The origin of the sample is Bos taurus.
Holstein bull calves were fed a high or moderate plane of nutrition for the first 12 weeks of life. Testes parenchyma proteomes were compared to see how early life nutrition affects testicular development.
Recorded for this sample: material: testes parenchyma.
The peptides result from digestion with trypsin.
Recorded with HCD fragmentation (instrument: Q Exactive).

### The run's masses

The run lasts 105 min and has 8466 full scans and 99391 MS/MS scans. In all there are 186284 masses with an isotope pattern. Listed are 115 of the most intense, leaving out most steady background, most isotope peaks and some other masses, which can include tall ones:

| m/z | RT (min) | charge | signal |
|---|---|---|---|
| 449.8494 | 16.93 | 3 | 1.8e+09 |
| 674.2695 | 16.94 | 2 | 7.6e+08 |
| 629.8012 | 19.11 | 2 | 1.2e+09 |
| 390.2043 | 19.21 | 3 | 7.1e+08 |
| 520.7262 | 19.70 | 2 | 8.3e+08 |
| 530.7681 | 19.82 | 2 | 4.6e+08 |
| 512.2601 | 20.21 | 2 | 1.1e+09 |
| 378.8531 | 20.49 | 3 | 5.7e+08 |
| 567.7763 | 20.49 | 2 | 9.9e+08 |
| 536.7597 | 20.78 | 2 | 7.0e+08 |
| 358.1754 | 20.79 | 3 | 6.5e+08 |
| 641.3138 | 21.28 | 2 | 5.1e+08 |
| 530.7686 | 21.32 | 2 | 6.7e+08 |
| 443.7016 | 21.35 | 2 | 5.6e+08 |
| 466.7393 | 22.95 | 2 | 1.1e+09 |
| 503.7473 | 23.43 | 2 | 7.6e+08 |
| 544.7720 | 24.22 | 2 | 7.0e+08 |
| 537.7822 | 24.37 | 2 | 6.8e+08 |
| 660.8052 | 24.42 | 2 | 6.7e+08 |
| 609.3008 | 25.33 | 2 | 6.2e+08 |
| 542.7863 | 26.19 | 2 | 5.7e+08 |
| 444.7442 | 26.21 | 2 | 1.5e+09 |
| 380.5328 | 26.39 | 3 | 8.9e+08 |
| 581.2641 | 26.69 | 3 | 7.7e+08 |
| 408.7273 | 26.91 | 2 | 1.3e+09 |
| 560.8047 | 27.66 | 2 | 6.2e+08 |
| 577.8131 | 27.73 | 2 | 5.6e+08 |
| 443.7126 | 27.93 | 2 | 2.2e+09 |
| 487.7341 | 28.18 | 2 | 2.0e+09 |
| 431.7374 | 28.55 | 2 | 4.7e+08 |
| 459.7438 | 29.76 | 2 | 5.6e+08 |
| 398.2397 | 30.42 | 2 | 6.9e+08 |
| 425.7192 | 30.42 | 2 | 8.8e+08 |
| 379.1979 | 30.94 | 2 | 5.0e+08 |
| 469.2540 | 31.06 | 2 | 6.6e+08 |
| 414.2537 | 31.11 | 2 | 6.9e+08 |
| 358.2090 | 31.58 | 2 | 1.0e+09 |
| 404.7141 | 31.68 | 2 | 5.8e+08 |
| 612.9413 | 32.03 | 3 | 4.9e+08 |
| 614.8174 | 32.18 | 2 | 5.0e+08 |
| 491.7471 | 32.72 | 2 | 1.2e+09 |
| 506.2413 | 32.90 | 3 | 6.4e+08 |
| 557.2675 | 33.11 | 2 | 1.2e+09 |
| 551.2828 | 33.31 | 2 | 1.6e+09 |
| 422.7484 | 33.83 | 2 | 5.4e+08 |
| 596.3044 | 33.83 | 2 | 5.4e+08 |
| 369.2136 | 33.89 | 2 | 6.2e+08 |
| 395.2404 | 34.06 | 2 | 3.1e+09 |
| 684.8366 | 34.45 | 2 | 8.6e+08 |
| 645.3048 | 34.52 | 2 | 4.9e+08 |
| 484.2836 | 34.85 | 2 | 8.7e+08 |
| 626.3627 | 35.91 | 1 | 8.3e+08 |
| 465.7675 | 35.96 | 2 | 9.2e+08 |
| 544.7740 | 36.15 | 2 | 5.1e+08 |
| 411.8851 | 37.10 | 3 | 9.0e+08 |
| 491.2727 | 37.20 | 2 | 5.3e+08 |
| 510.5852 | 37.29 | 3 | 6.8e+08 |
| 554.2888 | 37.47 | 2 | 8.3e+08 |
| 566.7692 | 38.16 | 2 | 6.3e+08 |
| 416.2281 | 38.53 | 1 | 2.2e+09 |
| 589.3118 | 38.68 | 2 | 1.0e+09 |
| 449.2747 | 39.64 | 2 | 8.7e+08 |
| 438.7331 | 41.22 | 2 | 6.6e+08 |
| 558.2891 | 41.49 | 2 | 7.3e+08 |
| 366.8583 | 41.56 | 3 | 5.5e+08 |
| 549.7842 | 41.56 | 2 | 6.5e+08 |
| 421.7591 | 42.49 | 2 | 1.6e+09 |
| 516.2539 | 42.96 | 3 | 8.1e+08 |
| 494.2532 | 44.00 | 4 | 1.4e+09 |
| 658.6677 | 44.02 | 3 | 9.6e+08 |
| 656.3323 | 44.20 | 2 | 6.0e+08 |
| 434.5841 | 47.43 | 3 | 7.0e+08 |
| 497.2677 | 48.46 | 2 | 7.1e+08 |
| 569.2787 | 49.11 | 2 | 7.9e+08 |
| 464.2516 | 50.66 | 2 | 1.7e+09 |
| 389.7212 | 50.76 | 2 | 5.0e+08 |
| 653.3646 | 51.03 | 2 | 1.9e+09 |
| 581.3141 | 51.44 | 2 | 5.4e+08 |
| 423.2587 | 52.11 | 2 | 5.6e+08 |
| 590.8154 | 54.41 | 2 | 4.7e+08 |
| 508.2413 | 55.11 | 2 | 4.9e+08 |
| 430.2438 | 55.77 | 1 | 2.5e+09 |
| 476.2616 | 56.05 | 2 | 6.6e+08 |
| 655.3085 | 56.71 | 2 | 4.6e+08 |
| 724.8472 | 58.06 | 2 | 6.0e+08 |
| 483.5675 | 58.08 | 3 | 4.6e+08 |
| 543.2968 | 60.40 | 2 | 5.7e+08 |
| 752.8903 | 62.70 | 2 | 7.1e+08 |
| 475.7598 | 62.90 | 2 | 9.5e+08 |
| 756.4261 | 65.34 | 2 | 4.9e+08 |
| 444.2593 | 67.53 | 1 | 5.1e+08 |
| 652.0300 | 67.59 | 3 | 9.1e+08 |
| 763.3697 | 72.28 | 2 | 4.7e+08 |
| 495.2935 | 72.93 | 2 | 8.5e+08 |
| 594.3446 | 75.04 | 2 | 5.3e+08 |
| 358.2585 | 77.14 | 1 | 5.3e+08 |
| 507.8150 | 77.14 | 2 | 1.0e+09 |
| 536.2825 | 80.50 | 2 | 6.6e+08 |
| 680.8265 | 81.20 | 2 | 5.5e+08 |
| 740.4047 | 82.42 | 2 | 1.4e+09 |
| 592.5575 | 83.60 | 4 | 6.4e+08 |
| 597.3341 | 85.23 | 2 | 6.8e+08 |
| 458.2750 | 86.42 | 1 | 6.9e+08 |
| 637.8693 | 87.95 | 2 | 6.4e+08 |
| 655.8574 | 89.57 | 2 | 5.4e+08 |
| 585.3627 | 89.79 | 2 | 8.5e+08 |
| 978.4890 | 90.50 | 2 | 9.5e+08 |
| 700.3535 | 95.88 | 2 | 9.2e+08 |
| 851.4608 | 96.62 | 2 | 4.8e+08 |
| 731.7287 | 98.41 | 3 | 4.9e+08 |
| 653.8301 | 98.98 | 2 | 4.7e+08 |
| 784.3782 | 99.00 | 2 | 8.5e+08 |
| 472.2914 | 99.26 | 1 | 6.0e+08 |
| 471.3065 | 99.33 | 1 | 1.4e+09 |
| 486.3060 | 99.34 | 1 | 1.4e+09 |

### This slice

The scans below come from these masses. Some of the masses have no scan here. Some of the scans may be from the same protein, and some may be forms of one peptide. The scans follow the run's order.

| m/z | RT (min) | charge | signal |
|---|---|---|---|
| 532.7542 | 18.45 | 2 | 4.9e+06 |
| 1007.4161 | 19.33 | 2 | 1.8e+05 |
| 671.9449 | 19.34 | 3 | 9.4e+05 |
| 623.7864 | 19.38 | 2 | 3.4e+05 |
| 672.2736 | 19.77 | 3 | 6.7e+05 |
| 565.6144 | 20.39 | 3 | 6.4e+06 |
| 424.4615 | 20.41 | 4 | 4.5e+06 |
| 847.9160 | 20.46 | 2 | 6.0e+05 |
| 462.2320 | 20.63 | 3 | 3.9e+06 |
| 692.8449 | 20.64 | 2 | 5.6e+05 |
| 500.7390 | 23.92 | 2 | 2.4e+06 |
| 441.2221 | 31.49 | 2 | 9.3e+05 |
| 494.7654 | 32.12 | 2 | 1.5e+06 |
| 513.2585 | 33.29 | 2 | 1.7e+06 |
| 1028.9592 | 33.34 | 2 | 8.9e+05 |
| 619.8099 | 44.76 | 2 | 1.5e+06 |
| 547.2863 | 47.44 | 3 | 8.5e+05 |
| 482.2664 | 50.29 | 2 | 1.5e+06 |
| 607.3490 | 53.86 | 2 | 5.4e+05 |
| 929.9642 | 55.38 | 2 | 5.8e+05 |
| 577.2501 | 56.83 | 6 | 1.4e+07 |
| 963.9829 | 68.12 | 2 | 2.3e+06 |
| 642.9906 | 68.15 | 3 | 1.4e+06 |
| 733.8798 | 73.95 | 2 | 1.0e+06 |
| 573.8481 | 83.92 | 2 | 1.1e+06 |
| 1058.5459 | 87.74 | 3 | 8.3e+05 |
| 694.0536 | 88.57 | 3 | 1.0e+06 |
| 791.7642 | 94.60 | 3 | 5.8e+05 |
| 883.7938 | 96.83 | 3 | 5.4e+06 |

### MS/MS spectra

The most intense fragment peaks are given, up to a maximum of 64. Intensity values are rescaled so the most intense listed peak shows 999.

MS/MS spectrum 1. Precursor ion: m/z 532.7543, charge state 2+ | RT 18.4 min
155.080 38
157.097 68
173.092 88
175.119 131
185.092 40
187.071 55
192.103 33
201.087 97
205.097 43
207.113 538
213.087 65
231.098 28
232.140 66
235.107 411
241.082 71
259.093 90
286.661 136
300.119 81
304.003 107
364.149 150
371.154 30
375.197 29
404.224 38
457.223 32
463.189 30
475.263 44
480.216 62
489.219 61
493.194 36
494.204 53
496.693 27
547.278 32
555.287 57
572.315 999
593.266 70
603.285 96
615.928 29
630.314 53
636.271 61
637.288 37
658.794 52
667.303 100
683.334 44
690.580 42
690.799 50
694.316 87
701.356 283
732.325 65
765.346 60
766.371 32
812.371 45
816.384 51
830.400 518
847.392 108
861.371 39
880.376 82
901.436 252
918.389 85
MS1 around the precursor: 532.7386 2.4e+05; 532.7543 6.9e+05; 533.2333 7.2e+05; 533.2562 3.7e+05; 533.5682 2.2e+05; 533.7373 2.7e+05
Call: YAEEPAQTR
Confidence: firm
Source protein: a variant or close relative of Paternally-expressed gene 3 protein (PEG3, Q6H236)
Annotated peaks:
- y1+, 175.119
- y3+, 404.224
- y4+, 475.263
- y5+, 572.315
- y5++, 286.661
- y6+, 701.356
- y7+, 830.400
- y8+, 901.436
- b2+, 235.107
- b3+, 364.149
- b4+, 493.194
- y5-NH3+, 555.287
- a2+, 207.113
- int(AE-CO), 173.092
- int(AE), 201.087
- int(EE-CO), 231.098
- int(EE-H2O), 241.082
- int(EE), 259.093

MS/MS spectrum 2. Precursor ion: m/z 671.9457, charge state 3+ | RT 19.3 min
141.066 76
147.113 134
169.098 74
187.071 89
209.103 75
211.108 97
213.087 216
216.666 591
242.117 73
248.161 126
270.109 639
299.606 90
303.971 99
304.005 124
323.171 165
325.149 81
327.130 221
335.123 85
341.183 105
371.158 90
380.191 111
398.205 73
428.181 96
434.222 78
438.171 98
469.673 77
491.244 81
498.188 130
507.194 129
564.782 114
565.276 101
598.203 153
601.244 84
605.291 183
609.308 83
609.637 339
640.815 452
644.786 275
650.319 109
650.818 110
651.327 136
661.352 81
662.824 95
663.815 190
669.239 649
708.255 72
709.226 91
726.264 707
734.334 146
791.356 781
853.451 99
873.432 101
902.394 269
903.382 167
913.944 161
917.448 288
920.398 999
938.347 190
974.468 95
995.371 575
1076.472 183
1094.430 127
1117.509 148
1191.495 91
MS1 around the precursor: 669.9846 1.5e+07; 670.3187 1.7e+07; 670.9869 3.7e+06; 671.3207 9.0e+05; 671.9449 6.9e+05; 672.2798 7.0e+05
Call: HADNC(+57.02)AGPDGVEGENGGETK
Confidence: firm
Source protein: Transcriptional repressor CTCF (CTCF, Q08DH9)
Annotated peaks:
- y1+, 147.113
- y2+, 248.161
- y4+, 434.222
- y5+, 491.244
- y6+, 605.291
- y7+, 734.334
- y8+, 791.356
- y9+, 920.398
- y11+, 1076.472
- y12+, 1191.495
- y13++, 644.786
- y18++, 903.382
- b2+, 209.103
- b4+, 438.171
- b5+, 598.203
- b5++, 299.606
- b6+, 669.239
- b6++, 335.123
- b7+, 726.264
- b9+, 938.347
- b9++, 469.673
- b10+, 995.371
- b10++, 498.188
- b11+, 1094.430
- y9-H2O+, 902.394
- b7-H2O+, 708.255
- b7-NH3+, 709.226
- int(AD), 187.071
- int(PD), 213.087
- int(GPD), 270.109
- int(GPDG), 327.130

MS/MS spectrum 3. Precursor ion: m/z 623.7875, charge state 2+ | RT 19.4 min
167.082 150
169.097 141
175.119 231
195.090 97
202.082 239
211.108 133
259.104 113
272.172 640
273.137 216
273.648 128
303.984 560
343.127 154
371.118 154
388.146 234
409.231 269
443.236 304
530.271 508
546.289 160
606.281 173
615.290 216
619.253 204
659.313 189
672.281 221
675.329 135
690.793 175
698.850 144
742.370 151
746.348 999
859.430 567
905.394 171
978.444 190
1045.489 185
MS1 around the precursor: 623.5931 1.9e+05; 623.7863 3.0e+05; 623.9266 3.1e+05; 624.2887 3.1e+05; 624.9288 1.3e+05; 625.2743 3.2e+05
Call: SNGEISESPGGGR
Confidence: firm
Source protein: Bromodomain PHD finger transcription factor (BPTF, F1N3U7)
Annotated peaks:
- y1+, 175.119
- y5+, 443.236
- y6+, 530.271
- y7+, 659.313
- y8+, 746.348
- y9+, 859.430
- y11+, 1045.489
- b2+, 202.082
- b3+, 259.104
- b4+, 388.146
- b4-NH3+, 371.118

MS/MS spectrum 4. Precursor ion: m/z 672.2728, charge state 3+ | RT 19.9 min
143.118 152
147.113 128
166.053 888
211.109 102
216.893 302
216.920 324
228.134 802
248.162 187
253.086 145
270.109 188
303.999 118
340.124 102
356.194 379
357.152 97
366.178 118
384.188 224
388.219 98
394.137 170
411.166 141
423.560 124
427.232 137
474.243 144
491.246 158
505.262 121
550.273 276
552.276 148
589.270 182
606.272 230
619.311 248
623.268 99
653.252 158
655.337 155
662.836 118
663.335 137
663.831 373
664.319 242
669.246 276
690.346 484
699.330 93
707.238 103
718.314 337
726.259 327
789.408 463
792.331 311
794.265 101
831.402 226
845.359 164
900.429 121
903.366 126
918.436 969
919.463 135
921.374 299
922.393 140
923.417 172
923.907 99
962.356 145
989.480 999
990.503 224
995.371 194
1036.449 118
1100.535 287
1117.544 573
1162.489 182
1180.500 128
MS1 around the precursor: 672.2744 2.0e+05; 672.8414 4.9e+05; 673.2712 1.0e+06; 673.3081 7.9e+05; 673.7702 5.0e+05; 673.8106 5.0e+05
Relative to scan 2, the neutral mass is about 0.98 Da heavier. Shared peaks include scan 2's b6+, b7+, b10+, y1+, y2+ and y5+. Shifted by that mass: scan 2's y6+ to 606.272, y8+ to 792.331, y9+ to 921.374.
Call: HADNC(+57.02)AGPDGVEGEN(+0.98)GGETK
Confidence: good
Source protein: Transcriptional repressor CTCF (CTCF, Q08DH9)
Annotated peaks:
- y1+, 147.113
- y2+, 248.162
- y5+, 491.246
- y6+, 606.272
- y8+, 792.331
- y9+, 921.374
- b6+, 669.246
- b7+, 726.259
- b10+, 995.371
- y9-H2O+, 903.366

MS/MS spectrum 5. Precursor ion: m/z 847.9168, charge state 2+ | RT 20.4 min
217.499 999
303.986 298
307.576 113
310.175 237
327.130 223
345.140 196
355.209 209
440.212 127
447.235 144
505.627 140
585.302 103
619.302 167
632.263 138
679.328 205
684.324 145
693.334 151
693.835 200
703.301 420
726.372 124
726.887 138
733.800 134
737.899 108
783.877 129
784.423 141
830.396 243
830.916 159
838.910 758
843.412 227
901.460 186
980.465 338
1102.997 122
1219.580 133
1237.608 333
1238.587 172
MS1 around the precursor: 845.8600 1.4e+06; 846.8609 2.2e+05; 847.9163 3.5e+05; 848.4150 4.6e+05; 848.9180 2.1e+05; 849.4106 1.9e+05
Call: ENTLGTVHTHSAHYK
Confidence: firm
Source protein: Amine oxidase [copper-containing] 3 (AOC3, Q9TTK6) (or a close relative)
Annotated peaks:
- y2+, 310.175
- y3+, 447.235
- y7+, 843.412
- y8+, 980.465
- y11+, 1237.608
- y11++, 619.302
- y13++, 726.372
- b3+, 345.140
- b13++, 693.334
- y11-H2O+, 1219.580
- b3-H2O+, 327.130
- b4-H2O+, 440.212
- b13-H2O++, 684.324
- precursor-H2O++, 838.910
- b13++ isotope, 693.835

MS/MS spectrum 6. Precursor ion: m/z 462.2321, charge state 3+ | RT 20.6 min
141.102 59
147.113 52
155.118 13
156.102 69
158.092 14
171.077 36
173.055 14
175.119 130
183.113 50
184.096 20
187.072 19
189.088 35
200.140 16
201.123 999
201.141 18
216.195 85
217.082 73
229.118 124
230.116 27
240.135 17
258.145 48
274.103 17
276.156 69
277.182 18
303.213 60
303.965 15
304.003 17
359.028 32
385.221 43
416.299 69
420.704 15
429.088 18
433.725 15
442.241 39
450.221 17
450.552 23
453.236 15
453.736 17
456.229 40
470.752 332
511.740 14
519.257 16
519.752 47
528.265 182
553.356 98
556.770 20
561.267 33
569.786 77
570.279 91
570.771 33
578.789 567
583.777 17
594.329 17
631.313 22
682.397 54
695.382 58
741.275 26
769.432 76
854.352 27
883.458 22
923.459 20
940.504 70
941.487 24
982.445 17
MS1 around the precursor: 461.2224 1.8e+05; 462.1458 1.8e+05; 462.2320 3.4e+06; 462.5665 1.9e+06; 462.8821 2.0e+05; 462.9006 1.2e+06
Call: DITDGNSEHLKR
Confidence: firm
Source protein: LMAN2 protein (LMAN2, A6QP36)
Annotated peaks:
- y1+, 175.119
- y2+, 303.213
- y3+, 416.299
- y4+, 553.356
- y4++, 277.182
- y5+, 682.397
- y6+, 769.432
- y6++, 385.221
- y7++, 442.241
- y8+, 940.504
- y8++, 470.752
- y9++, 528.265
- y10++, 578.789
- b2+, 229.118
- y1-NH3+, 158.092
- y3-NH3++, 200.140
- y7-NH3++, 433.725
- y9-H2O++, 519.257
- y9-NH3++, 519.752
- y10-H2O++, 569.786
- y10-NH3++, 570.279
- a2+, 201.123
- precursor-H2O+++, 456.229
- int(DG), 173.055
- int(TD-CO), 189.088
- int(TD), 217.082
- int(TDG), 274.103

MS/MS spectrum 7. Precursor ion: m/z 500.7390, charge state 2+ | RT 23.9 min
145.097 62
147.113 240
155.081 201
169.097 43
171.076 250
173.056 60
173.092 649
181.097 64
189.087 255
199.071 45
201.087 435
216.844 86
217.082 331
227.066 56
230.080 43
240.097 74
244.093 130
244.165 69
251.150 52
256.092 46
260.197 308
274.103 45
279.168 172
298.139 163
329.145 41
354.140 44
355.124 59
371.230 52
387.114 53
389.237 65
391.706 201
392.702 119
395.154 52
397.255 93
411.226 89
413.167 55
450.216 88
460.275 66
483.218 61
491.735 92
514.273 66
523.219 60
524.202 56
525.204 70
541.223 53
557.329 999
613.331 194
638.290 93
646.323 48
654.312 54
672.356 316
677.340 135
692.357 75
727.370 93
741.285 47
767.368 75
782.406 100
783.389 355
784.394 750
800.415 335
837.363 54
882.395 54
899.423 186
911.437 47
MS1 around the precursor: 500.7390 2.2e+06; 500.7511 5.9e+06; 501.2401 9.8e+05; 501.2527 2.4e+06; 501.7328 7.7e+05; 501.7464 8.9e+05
Call: TDGNSEHLK
Confidence: firm
Source protein: LMAN2 protein (LMAN2, A6QP36)
Annotated peaks:
- y1+, 147.113
- y2+, 260.197
- y3+, 397.255
- y5+, 613.331
- y6+, 727.370
- y7+, 784.394
- y7++, 392.702
- y8+, 899.423
- y8++, 450.216
- b2+, 217.082
- b3+, 274.103
- b7+, 741.285
- y7-NH3+, 767.368
- y8-NH3+, 882.395
- b2-H2O+, 199.071
- b3-H2O+, 256.092
- a2+, 189.087
- precursor-H2O++, 491.735
- int(SEH), 354.140

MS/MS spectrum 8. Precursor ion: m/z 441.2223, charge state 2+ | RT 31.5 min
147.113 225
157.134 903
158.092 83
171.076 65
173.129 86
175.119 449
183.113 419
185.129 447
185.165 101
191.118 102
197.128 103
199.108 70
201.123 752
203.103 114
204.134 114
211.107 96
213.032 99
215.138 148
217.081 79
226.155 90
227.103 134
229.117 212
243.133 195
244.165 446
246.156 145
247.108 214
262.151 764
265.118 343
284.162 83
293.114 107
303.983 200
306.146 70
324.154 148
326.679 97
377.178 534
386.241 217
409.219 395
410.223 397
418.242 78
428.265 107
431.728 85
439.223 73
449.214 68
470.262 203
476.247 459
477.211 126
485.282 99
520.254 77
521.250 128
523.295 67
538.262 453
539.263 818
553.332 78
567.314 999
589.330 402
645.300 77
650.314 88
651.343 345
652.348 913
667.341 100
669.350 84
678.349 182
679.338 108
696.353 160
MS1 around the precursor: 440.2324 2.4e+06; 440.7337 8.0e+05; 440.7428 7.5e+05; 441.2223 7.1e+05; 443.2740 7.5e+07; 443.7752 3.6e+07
Call: EYLVDSR
Confidence: good
Source protein: Paternally-expressed gene 3 protein (PEG3, Q6H236)
Annotated peaks:
- y1+, 175.119
- y2+, 262.151
- y3+, 377.178
- y4+, 476.247
- y5+, 589.330
- b2+, 293.114
- y1-NH3+, 158.092
- a2+, 265.118

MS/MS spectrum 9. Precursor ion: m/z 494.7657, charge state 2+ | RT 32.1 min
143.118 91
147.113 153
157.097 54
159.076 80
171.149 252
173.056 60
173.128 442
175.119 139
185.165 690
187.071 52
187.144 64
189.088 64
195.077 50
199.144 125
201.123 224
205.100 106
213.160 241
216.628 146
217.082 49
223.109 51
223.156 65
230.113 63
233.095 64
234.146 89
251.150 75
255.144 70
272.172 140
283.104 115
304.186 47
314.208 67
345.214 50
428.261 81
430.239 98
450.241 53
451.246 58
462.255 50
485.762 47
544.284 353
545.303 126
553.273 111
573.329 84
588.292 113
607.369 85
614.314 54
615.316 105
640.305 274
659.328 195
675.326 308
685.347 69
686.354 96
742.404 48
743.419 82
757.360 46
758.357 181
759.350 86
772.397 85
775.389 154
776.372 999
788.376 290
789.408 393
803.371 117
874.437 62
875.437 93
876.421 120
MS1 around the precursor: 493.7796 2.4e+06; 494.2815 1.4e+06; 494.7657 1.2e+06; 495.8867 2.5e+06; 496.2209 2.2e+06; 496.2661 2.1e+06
Call: LVTMNSAPR
Confidence: firm
Source protein: a variant or close relative of Amine oxidase [copper-containing] 3 (AOC3, Q9TTK6)
Annotated peaks:
- y1+, 175.119
- y2+, 272.172
- y4+, 430.239
- y5+, 544.284
- y6+, 675.326
- y7+, 776.372
- y8+, 875.437
- b2+, 213.160
- b3+, 314.208
- y2-NH3+, 255.144
- y7-H2O+, 758.357
- y7-NH3+, 759.350
- a2+, 185.165
- precursor-H2O++, 485.762

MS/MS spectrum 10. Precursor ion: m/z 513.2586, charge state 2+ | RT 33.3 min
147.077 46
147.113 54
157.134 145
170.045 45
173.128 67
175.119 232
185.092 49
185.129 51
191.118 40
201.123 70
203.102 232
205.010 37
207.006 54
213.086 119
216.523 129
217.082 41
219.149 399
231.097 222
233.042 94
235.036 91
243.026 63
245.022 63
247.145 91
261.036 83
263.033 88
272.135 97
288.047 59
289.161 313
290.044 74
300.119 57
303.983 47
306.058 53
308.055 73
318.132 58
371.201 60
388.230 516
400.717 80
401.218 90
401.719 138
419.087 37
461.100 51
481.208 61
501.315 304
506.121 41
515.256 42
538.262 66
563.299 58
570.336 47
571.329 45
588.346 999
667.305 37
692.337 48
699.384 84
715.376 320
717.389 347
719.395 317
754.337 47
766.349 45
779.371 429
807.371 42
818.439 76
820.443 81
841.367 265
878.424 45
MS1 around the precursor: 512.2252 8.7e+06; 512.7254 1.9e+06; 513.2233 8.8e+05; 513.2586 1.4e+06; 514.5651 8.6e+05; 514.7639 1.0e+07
Call: FVSEM(+15.99)LQR
Confidence: firm
Source protein: Guanine deaminase (GDA, A0AAA9S969)
Annotated peaks:
- y1+, 175.119
- y4+, 563.299
- y5+, 692.337
- y6+, 779.371
- b2+, 247.145
- y6-CH4SO+, 715.376
- a2+, 219.149

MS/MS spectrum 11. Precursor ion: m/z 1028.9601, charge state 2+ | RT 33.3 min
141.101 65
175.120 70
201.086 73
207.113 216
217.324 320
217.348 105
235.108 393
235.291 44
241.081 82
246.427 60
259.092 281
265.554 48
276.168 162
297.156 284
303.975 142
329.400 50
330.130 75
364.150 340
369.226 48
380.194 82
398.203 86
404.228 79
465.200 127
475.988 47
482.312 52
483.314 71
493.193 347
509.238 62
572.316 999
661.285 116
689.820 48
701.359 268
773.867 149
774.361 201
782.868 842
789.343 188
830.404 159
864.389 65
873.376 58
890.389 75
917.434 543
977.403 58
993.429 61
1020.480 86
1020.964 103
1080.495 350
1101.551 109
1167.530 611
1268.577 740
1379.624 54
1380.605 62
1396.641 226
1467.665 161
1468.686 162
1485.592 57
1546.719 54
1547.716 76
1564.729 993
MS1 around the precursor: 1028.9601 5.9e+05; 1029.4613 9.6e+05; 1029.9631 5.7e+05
Call: YAEEPAQTSYSEEPAQTR
Confidence: firm
Source protein: Paternally-expressed gene 3 protein (PEG3, Q6H236)
Annotated peaks:
- y1+, 175.120
- y2+, 276.168
- y3+, 404.228
- y5+, 572.316
- y6+, 701.359
- y7+, 830.404
- y8+, 917.434
- y9+, 1080.495
- y10+, 1167.530
- y11+, 1268.577
- y12+, 1396.641
- y13+, 1467.665
- y14+, 1564.729
- y14++, 782.868
- b2+, 235.108
- b3+, 364.150
- b4+, 493.193
- b6+, 661.285
- b7+, 789.343
- b8+, 890.389
- b13+, 1485.592
- y12-NH3+, 1379.624
- y12-H2O++, 689.820
- y14-H2O+, 1546.719
- y14-NH3+, 1547.716
- y14-H2O++, 773.867
- y14-NH3++, 774.361
- b8-NH3+, 873.376
- a2+, 207.113
- a4+, 465.200
- int(AE), 201.086
- int(EE-H2O), 241.081
- int(EE), 259.092
- int(PAQ), 297.156
- int(AEE), 330.130
- int(PAQT), 398.203

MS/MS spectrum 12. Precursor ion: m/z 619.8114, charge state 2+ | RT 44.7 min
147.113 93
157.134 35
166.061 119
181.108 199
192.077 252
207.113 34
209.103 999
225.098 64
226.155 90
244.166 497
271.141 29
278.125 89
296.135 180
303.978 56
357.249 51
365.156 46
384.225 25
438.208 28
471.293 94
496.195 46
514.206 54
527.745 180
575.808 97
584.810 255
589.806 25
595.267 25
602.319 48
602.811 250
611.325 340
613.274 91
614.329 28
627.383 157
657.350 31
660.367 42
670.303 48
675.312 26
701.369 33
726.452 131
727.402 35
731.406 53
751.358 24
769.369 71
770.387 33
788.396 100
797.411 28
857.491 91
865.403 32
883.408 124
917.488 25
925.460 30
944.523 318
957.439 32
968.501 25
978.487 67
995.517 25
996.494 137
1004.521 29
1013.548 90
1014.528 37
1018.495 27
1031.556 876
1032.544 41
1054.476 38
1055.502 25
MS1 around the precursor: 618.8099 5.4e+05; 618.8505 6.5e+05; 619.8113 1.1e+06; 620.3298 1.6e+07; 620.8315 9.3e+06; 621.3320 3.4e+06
Call: YASWAASQINK
Confidence: good
Source protein: ER membrane protein complex subunit 2 (EMC2, Q5E993)
Annotated peaks:
- y1+, 147.113
- y6+, 660.367
- y7+, 731.406
- y8+, 917.488
- y9+, 1004.521
- b9+, 978.487
- a2+, 207.113
Likely interfering peptide: AHSSMVGVNLPK (2+, m/z 620.33): b2+ 209.103, y2+ 244.166, b3+ 296.135, y3+ 357.249, y4+ 471.293, b6+ 613.274, y6+ 627.383, b7+ 670.303, y7+ 726.452, b8+ 769.369, y8+ 857.491, b9+ 883.408, y9+ 944.523, b10+ 996.494, y10+ 1031.556

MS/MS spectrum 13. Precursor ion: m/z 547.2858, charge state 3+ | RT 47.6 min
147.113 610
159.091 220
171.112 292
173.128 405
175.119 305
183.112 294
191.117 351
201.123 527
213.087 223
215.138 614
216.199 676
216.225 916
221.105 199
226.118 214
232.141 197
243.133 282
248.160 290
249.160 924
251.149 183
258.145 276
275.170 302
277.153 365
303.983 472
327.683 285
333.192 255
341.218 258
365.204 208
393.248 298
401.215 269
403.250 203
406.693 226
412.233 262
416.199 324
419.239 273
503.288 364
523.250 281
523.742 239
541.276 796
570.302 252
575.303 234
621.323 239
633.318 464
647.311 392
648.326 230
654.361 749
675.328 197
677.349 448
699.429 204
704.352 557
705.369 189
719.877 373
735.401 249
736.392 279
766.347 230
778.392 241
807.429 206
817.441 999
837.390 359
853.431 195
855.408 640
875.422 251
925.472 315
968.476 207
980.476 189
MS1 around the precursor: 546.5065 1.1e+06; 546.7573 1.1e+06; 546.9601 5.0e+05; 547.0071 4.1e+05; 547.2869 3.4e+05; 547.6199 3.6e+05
Call: ETFLHSSALIEHQK
Confidence: good
Source protein: Paternally-expressed gene 3 protein (PEG3, Q6H236)
Annotated peaks:
- y1+, 147.113
- y2+, 275.170
- y3+, 412.233
- y4+, 541.276
- y5+, 654.361
- y5++, 327.683
- y10++, 575.303
- y12++, 705.369
- y2-NH3+, 258.145
- b2-H2O+, 213.087
- b8-H2O+, 855.408
- b9-H2O+, 968.476

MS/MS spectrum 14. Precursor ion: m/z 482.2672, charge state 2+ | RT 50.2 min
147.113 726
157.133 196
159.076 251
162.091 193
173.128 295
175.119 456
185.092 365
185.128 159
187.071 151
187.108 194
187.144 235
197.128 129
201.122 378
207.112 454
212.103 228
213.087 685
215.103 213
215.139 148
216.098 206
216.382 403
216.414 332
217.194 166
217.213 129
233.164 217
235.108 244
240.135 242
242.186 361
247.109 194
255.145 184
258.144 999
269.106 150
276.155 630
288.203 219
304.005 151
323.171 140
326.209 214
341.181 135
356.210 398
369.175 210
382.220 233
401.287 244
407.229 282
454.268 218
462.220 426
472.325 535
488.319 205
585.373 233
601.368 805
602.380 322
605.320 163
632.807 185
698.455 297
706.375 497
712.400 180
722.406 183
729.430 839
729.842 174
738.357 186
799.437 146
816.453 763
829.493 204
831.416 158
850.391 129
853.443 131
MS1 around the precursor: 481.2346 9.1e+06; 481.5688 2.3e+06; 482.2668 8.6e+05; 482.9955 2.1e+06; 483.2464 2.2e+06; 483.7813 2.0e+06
Call: FSQEALLR
Confidence: firm
Source protein: Immunoglobulin superfamily DCC subclass member 4 (IGDCC4, F1MGX7)
Annotated peaks:
- y1+, 175.119
- y2+, 288.203
- y3+, 401.287
- y4+, 472.325
- y5+, 601.368
- y6+, 729.430
- y7+, 816.453
- b2+, 235.108
- y6-NH3+, 712.400
- y6-H2O++, 356.210
- y7-NH3+, 799.437
- a2+, 207.112

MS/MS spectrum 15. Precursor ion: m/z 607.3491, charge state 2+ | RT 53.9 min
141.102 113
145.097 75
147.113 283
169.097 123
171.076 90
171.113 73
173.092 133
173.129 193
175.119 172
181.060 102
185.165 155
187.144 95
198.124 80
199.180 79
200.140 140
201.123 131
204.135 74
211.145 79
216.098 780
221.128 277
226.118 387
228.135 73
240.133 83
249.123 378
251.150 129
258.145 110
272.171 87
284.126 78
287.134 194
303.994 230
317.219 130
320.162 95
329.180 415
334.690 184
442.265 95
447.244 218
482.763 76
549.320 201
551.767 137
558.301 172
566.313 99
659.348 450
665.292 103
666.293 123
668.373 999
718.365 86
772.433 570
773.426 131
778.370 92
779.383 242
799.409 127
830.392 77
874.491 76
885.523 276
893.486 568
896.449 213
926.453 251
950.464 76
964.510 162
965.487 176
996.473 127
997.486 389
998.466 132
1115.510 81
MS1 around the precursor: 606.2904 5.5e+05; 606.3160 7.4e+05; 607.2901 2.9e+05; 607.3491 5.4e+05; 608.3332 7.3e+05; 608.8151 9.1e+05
Call: TNLLITSAQPR
Confidence: firm
Source protein: Immunoglobulin superfamily DCC subclass member 4 (IGDCC4, F1MGX7)
Annotated peaks:
- y1+, 175.119
- y2+, 272.171
- y5+, 558.301
- y6+, 659.348
- y7+, 772.433
- y8+, 885.523
- b2+, 216.098
- b3+, 329.180
- b4+, 442.265
- int(SAQ), 287.134

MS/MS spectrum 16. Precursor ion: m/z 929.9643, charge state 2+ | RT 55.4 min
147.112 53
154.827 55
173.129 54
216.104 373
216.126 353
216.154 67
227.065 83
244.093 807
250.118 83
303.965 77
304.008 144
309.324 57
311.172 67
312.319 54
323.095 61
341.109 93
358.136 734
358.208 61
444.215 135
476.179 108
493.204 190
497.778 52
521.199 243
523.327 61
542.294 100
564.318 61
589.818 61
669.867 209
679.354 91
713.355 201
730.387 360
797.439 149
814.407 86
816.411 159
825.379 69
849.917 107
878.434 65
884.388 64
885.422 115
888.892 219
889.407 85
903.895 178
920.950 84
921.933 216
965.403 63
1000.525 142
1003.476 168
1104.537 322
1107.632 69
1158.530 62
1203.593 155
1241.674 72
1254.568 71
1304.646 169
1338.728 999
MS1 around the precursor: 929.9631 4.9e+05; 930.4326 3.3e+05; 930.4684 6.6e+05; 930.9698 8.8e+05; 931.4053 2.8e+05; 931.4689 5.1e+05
Call: no reliable match

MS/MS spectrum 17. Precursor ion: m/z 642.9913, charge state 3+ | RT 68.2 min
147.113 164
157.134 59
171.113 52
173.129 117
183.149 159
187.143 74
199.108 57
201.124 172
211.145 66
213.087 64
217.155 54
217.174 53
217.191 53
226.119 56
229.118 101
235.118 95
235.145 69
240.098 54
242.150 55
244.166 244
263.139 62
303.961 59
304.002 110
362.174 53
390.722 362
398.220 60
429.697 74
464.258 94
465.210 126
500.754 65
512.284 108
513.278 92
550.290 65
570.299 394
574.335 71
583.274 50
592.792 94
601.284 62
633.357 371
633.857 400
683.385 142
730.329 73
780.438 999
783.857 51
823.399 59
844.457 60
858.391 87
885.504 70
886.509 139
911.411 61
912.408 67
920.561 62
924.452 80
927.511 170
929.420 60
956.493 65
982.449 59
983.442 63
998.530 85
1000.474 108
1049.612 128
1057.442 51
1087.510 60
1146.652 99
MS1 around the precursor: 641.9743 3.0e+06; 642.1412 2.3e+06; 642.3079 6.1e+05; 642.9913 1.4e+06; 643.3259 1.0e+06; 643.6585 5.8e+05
Call: QLETEEQAAFPLGGPSPR
Confidence: firm
Source protein: a variant or close relative of Amine oxidase [copper-containing] 3 (AOC3, Q9TTK6)
Annotated peaks:
- y5+, 513.278
- y6+, 570.299
- y7+, 683.385
- y8+, 780.438
- y8++, 390.722
- y9+, 927.511
- y9++, 464.258
- y10+, 998.530
- b2+, 242.150
- b5+, 601.284
- b6+, 730.329
- b7+, 858.391
- b8+, 929.420
- b9+, 1000.474
- b5-H2O+, 583.274
- b8-H2O+, 911.411
- b8-NH3+, 912.408
- b9-H2O+, 982.449
- b9-NH3+, 983.442
- int(LG), 171.113
- int(PL-CO), 183.149
- int(PL), 211.145
Likely interfering peptide: TPYTIM(+15.99)FGPDK (2+, m/z 643.31): y1+ 147.113, b2+ 199.108, b3+ 362.174, y7+ 823.399, y8+ 924.452, y9+ 1087.510

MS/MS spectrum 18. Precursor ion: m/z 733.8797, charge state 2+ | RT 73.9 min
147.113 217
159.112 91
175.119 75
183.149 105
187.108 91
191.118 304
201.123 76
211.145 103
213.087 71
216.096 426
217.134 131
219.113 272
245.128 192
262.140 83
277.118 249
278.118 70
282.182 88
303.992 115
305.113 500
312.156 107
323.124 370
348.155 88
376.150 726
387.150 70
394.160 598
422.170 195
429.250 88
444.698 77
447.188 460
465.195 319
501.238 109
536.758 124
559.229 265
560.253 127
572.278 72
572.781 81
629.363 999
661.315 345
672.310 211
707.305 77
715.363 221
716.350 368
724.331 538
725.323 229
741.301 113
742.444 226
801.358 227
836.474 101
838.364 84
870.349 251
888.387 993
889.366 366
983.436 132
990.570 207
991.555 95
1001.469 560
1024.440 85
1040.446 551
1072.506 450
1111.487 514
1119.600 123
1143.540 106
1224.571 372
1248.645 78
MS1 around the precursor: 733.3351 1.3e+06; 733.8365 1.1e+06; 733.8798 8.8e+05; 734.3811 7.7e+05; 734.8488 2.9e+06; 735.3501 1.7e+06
Call: AFEETFIPGQSLK
Confidence: firm
Source protein: Paternally-expressed gene 3 protein (PEG3, Q6H236)
Annotated peaks:
- y1+, 147.113
- y6+, 629.363
- y7+, 742.444
- y9+, 990.570
- y10+, 1119.600
- y11+, 1248.645
- b2+, 219.113
- b3+, 348.155
- b6+, 725.323
- b6-H2O+, 707.305
- a2+, 191.118

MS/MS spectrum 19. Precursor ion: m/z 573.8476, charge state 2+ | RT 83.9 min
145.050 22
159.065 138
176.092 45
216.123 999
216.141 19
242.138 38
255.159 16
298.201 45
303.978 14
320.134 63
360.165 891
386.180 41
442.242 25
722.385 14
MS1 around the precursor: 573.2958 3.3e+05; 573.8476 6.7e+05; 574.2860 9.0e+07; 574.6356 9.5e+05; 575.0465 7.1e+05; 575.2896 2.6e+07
Call: VVLIPYISSR
Confidence: tentative
Source protein: Acetoacetyl-CoA synthetase (AACS, A0A3Q1MCE5), if the peptide is right
Annotated peaks:
- y6+, 722.385

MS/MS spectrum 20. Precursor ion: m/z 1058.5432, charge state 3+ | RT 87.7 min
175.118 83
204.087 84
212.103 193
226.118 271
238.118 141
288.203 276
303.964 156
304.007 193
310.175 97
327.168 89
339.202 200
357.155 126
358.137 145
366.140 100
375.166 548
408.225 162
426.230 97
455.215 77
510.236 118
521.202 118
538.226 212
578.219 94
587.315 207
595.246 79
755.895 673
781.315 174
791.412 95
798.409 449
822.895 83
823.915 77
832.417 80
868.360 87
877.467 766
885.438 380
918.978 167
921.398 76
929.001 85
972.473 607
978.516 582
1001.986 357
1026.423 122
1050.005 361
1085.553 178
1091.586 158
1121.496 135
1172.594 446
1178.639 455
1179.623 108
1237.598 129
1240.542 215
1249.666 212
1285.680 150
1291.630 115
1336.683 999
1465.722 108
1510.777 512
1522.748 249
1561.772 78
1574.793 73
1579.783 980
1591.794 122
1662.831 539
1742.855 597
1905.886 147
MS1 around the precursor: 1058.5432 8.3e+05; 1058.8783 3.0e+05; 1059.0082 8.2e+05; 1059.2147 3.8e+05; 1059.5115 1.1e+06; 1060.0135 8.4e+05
Call: TSSPALVHTLDDVPSAAPQLSLSSPNPSDIR at M+1
Confidence: good
Source protein: Immunoglobulin superfamily DCC subclass member 4 (IGDCC4, F1MGX7)
Annotated peaks:
- y1+, 175.118
- y2+, 288.203
- y5+, 587.315
- y7+, 798.409
- y8+, 885.438
- y9+, 972.473
- y10+, 1085.553
- y11+, 1172.594
- y12+, 1285.680
- y14+, 1510.777
- y14++, 755.895
- y15++, 791.412
- y18++, 918.978
- b12+, 1237.598
- b13+, 1336.683
- b16+, 1591.794
- b17+, 1662.831
- int(PSAA), 327.168
- int(PQL), 339.202

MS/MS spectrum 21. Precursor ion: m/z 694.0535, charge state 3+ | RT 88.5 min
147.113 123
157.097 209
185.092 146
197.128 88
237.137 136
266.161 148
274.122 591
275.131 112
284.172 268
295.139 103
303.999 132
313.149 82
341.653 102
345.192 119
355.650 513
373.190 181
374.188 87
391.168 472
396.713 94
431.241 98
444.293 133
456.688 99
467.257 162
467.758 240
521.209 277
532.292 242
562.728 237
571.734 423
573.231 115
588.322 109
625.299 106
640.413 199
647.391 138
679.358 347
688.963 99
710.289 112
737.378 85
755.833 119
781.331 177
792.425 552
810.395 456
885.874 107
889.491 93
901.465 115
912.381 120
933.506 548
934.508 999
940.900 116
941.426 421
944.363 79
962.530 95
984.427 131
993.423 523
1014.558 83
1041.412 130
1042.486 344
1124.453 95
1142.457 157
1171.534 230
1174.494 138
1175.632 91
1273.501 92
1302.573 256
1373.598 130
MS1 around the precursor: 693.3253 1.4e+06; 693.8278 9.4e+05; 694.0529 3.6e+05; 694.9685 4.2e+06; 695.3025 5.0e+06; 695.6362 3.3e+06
Call: HVPSLILETQGIPYTLNGK
Confidence: good
Source protein: Acetoacetyl-CoA synthetase (AACS, A0A3Q1MCE5)
Annotated peaks:
- y1+, 147.113
- y7+, 792.425
- y7++, 396.713
- y9+, 962.530
- b2+, 237.137
- b6+, 647.391
- b11+, 1175.632
- b11++, 588.322

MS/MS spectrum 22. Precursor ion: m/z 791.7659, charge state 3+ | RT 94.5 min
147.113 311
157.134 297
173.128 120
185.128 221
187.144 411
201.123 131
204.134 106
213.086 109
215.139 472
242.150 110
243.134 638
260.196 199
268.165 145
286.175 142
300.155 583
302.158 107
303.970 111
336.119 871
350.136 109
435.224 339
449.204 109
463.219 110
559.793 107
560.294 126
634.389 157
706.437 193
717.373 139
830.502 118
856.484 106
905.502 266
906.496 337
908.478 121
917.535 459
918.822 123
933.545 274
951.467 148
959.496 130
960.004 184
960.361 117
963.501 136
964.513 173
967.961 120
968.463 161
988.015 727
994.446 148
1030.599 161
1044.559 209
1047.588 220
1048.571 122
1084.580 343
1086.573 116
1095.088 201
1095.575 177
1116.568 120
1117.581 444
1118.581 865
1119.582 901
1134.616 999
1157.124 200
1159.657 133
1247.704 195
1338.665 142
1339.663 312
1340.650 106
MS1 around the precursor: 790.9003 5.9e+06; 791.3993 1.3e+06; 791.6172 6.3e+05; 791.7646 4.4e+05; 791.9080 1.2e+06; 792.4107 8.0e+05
Call: LATLGGSQVLGLDREIGNFEVGK
Confidence: good
Source protein: Guanine deaminase (GDA, A0AAA9S969)
Annotated peaks:
- y1+, 147.113
- y2+, 204.134
- y13++, 717.373
- y18++, 959.496
- y19++, 988.015
- y20++, 1044.559
- y21++, 1095.088
- b2+, 185.128
- b3+, 286.175
- y21-NH3++, 1086.573
- b3-H2O+, 268.165
- a2+, 157.134
- y18++ isotope, 960.004
Likely interfering peptide: DGYISNGELFQVLK (2+, m/z 791.91): y2+ 260.196, b3+ 336.119, b4+ 449.204, y5+ 634.389, y8+ 933.545, y9+ 1047.588, y10+ 1134.616, y11+ 1247.704

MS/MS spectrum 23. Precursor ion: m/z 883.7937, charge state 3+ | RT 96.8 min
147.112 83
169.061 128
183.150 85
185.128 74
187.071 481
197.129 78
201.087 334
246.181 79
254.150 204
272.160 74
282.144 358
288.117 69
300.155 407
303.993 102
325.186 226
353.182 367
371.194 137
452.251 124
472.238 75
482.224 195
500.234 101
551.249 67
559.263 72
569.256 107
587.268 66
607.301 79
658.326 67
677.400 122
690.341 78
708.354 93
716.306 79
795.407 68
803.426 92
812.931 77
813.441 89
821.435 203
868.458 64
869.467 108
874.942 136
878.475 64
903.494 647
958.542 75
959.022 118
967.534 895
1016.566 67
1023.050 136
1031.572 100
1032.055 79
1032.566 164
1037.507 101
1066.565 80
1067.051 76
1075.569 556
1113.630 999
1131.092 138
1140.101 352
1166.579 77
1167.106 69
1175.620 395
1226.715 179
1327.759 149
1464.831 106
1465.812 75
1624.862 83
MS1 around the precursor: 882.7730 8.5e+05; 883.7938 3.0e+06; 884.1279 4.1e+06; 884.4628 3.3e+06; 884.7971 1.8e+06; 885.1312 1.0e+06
Call: EGLAESEPVIC(+57.02)HTLPLPEGFQVVK
Confidence: firm
Source protein: Transcriptional repressor CTCF (CTCF, Q08DH9)
Annotated peaks:
- y1+, 147.112
- y2+, 246.181
- y6+, 677.400
- y8+, 903.494
- y8++, 452.251
- y9+, 1016.566
- y10+, 1113.630
- y11+, 1226.715
- y12+, 1327.759
- y13+, 1464.831
- y14+, 1624.862
- y14++, 812.931
- y15++, 869.467
- y17++, 967.534
- y18++, 1032.055
- y19++, 1075.569
- y20++, 1140.101
- y21++, 1175.620
- b2+, 187.071
- b3+, 300.155
- b4+, 371.194
- b5+, 500.234
- b6+, 587.268
- b7+, 716.306
- y17-NH3++, 959.022
- y18-H2O++, 1023.050
- y19-H2O++, 1066.565
- y19-NH3++, 1067.051
- y20-H2O++, 1131.092
- y21-NH3++, 1167.106
- b2-H2O+, 169.061
- b3-H2O+, 282.144
- b4-H2O+, 353.182
- b5-H2O+, 482.224
- b6-H2O+, 569.256
- a3+, 272.160
- a5+, 472.238
- int(LA), 185.128
- int(PV), 197.129
- int(AE), 201.087
- int(AES), 288.117
- int(PVIC(+57.02)H), 607.301
- int(PVIC(+57.02)HT), 708.354
- y18++ isotope, 1032.566

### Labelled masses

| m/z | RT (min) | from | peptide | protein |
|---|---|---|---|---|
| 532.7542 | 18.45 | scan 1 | YAEEPAQTR | a variant or close relative of PEG3 |
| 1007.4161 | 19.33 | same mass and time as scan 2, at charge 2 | HADNC(+57.02)AGPDGVEGENGGETK | CTCF |
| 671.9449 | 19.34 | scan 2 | HADNC(+57.02)AGPDGVEGENGGETK | CTCF |
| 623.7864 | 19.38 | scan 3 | SNGEISESPGGGR | BPTF |
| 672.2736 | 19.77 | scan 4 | HADNC(+57.02)AGPDGVEGEN(+0.98)GGETK | CTCF |
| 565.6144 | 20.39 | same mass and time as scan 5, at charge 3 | ENTLGTVHTHSAHYK | AOC3 (or a close relative) |
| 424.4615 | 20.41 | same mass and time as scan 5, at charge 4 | ENTLGTVHTHSAHYK | AOC3 (or a close relative) |
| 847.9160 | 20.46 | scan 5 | ENTLGTVHTHSAHYK | AOC3 (or a close relative) |
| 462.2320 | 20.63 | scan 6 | DITDGNSEHLKR | LMAN2 |
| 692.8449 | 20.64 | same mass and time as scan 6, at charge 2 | DITDGNSEHLKR | LMAN2 |
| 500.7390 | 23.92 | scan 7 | TDGNSEHLK | LMAN2 |
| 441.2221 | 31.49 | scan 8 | EYLVDSR | PEG3 |
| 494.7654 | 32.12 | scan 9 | LVTMNSAPR | a variant or close relative of AOC3 |
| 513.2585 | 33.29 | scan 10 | FVSEM(+15.99)LQR | GDA |
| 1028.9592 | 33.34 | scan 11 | YAEEPAQTSYSEEPAQTR | PEG3 |
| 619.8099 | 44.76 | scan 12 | YASWAASQINK | EMC2 |
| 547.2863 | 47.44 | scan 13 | ETFLHSSALIEHQK | PEG3 |
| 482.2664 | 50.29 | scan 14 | FSQEALLR | IGDCC4 |
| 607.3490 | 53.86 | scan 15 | TNLLITSAQPR | IGDCC4 |
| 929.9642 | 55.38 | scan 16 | unlabelled | - |
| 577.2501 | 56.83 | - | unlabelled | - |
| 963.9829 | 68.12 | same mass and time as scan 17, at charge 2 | QLETEEQAAFPLGGPSPR | a variant or close relative of AOC3 |
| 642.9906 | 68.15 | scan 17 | QLETEEQAAFPLGGPSPR | a variant or close relative of AOC3 |
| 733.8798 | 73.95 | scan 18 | AFEETFIPGQSLK | PEG3 |
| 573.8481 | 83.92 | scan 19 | VVLIPYISSR (uncertain) | AACS, if the peptide is right |
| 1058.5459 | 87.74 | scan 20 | TSSPALVHTLDDVPSAAPQLSLSSPNPSDIR at M+1 | IGDCC4 |
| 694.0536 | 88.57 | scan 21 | HVPSLILETQGIPYTLNGK | AACS |
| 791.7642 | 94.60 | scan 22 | LATLGGSQVLGLDREIGNFEVGK | GDA |
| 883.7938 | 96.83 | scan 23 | EGLAESEPVIC(+57.02)HTLPLPEGFQVVK | CTCF |

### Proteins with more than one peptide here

- Scans 1, 8, 11, 13 and 18: 5 peptides of Paternally-expressed gene 3 protein (PEG3, Q6H236) or of its close relatives.
- Scans 2, 4 and 23: 2 peptides of Transcriptional repressor CTCF (CTCF, Q08DH9). These scans cover residues 145-168 and 573-592 of its 727 residues.
- Scans 5, 9 and 17: 3 peptides of Amine oxidase [copper-containing] 3 (AOC3, Q9TTK6) or of its close relatives.
- Scans 6 and 7: 2 peptides of LMAN2 protein (LMAN2, A6QP36). These scans cover residues 48-59 of its 359 residues.
- Scans 10 and 22: 2 peptides of Guanine deaminase (GDA, A0AAA9S969). These scans cover residues 194-201 and 371-393 of its 454 residues.
- Scans 14, 15 and 20: 3 peptides of Immunoglobulin superfamily DCC subclass member 4 (IGDCC4, F1MGX7). These scans cover residues 222-229, 295-305 and 514-544 of its 1252 residues.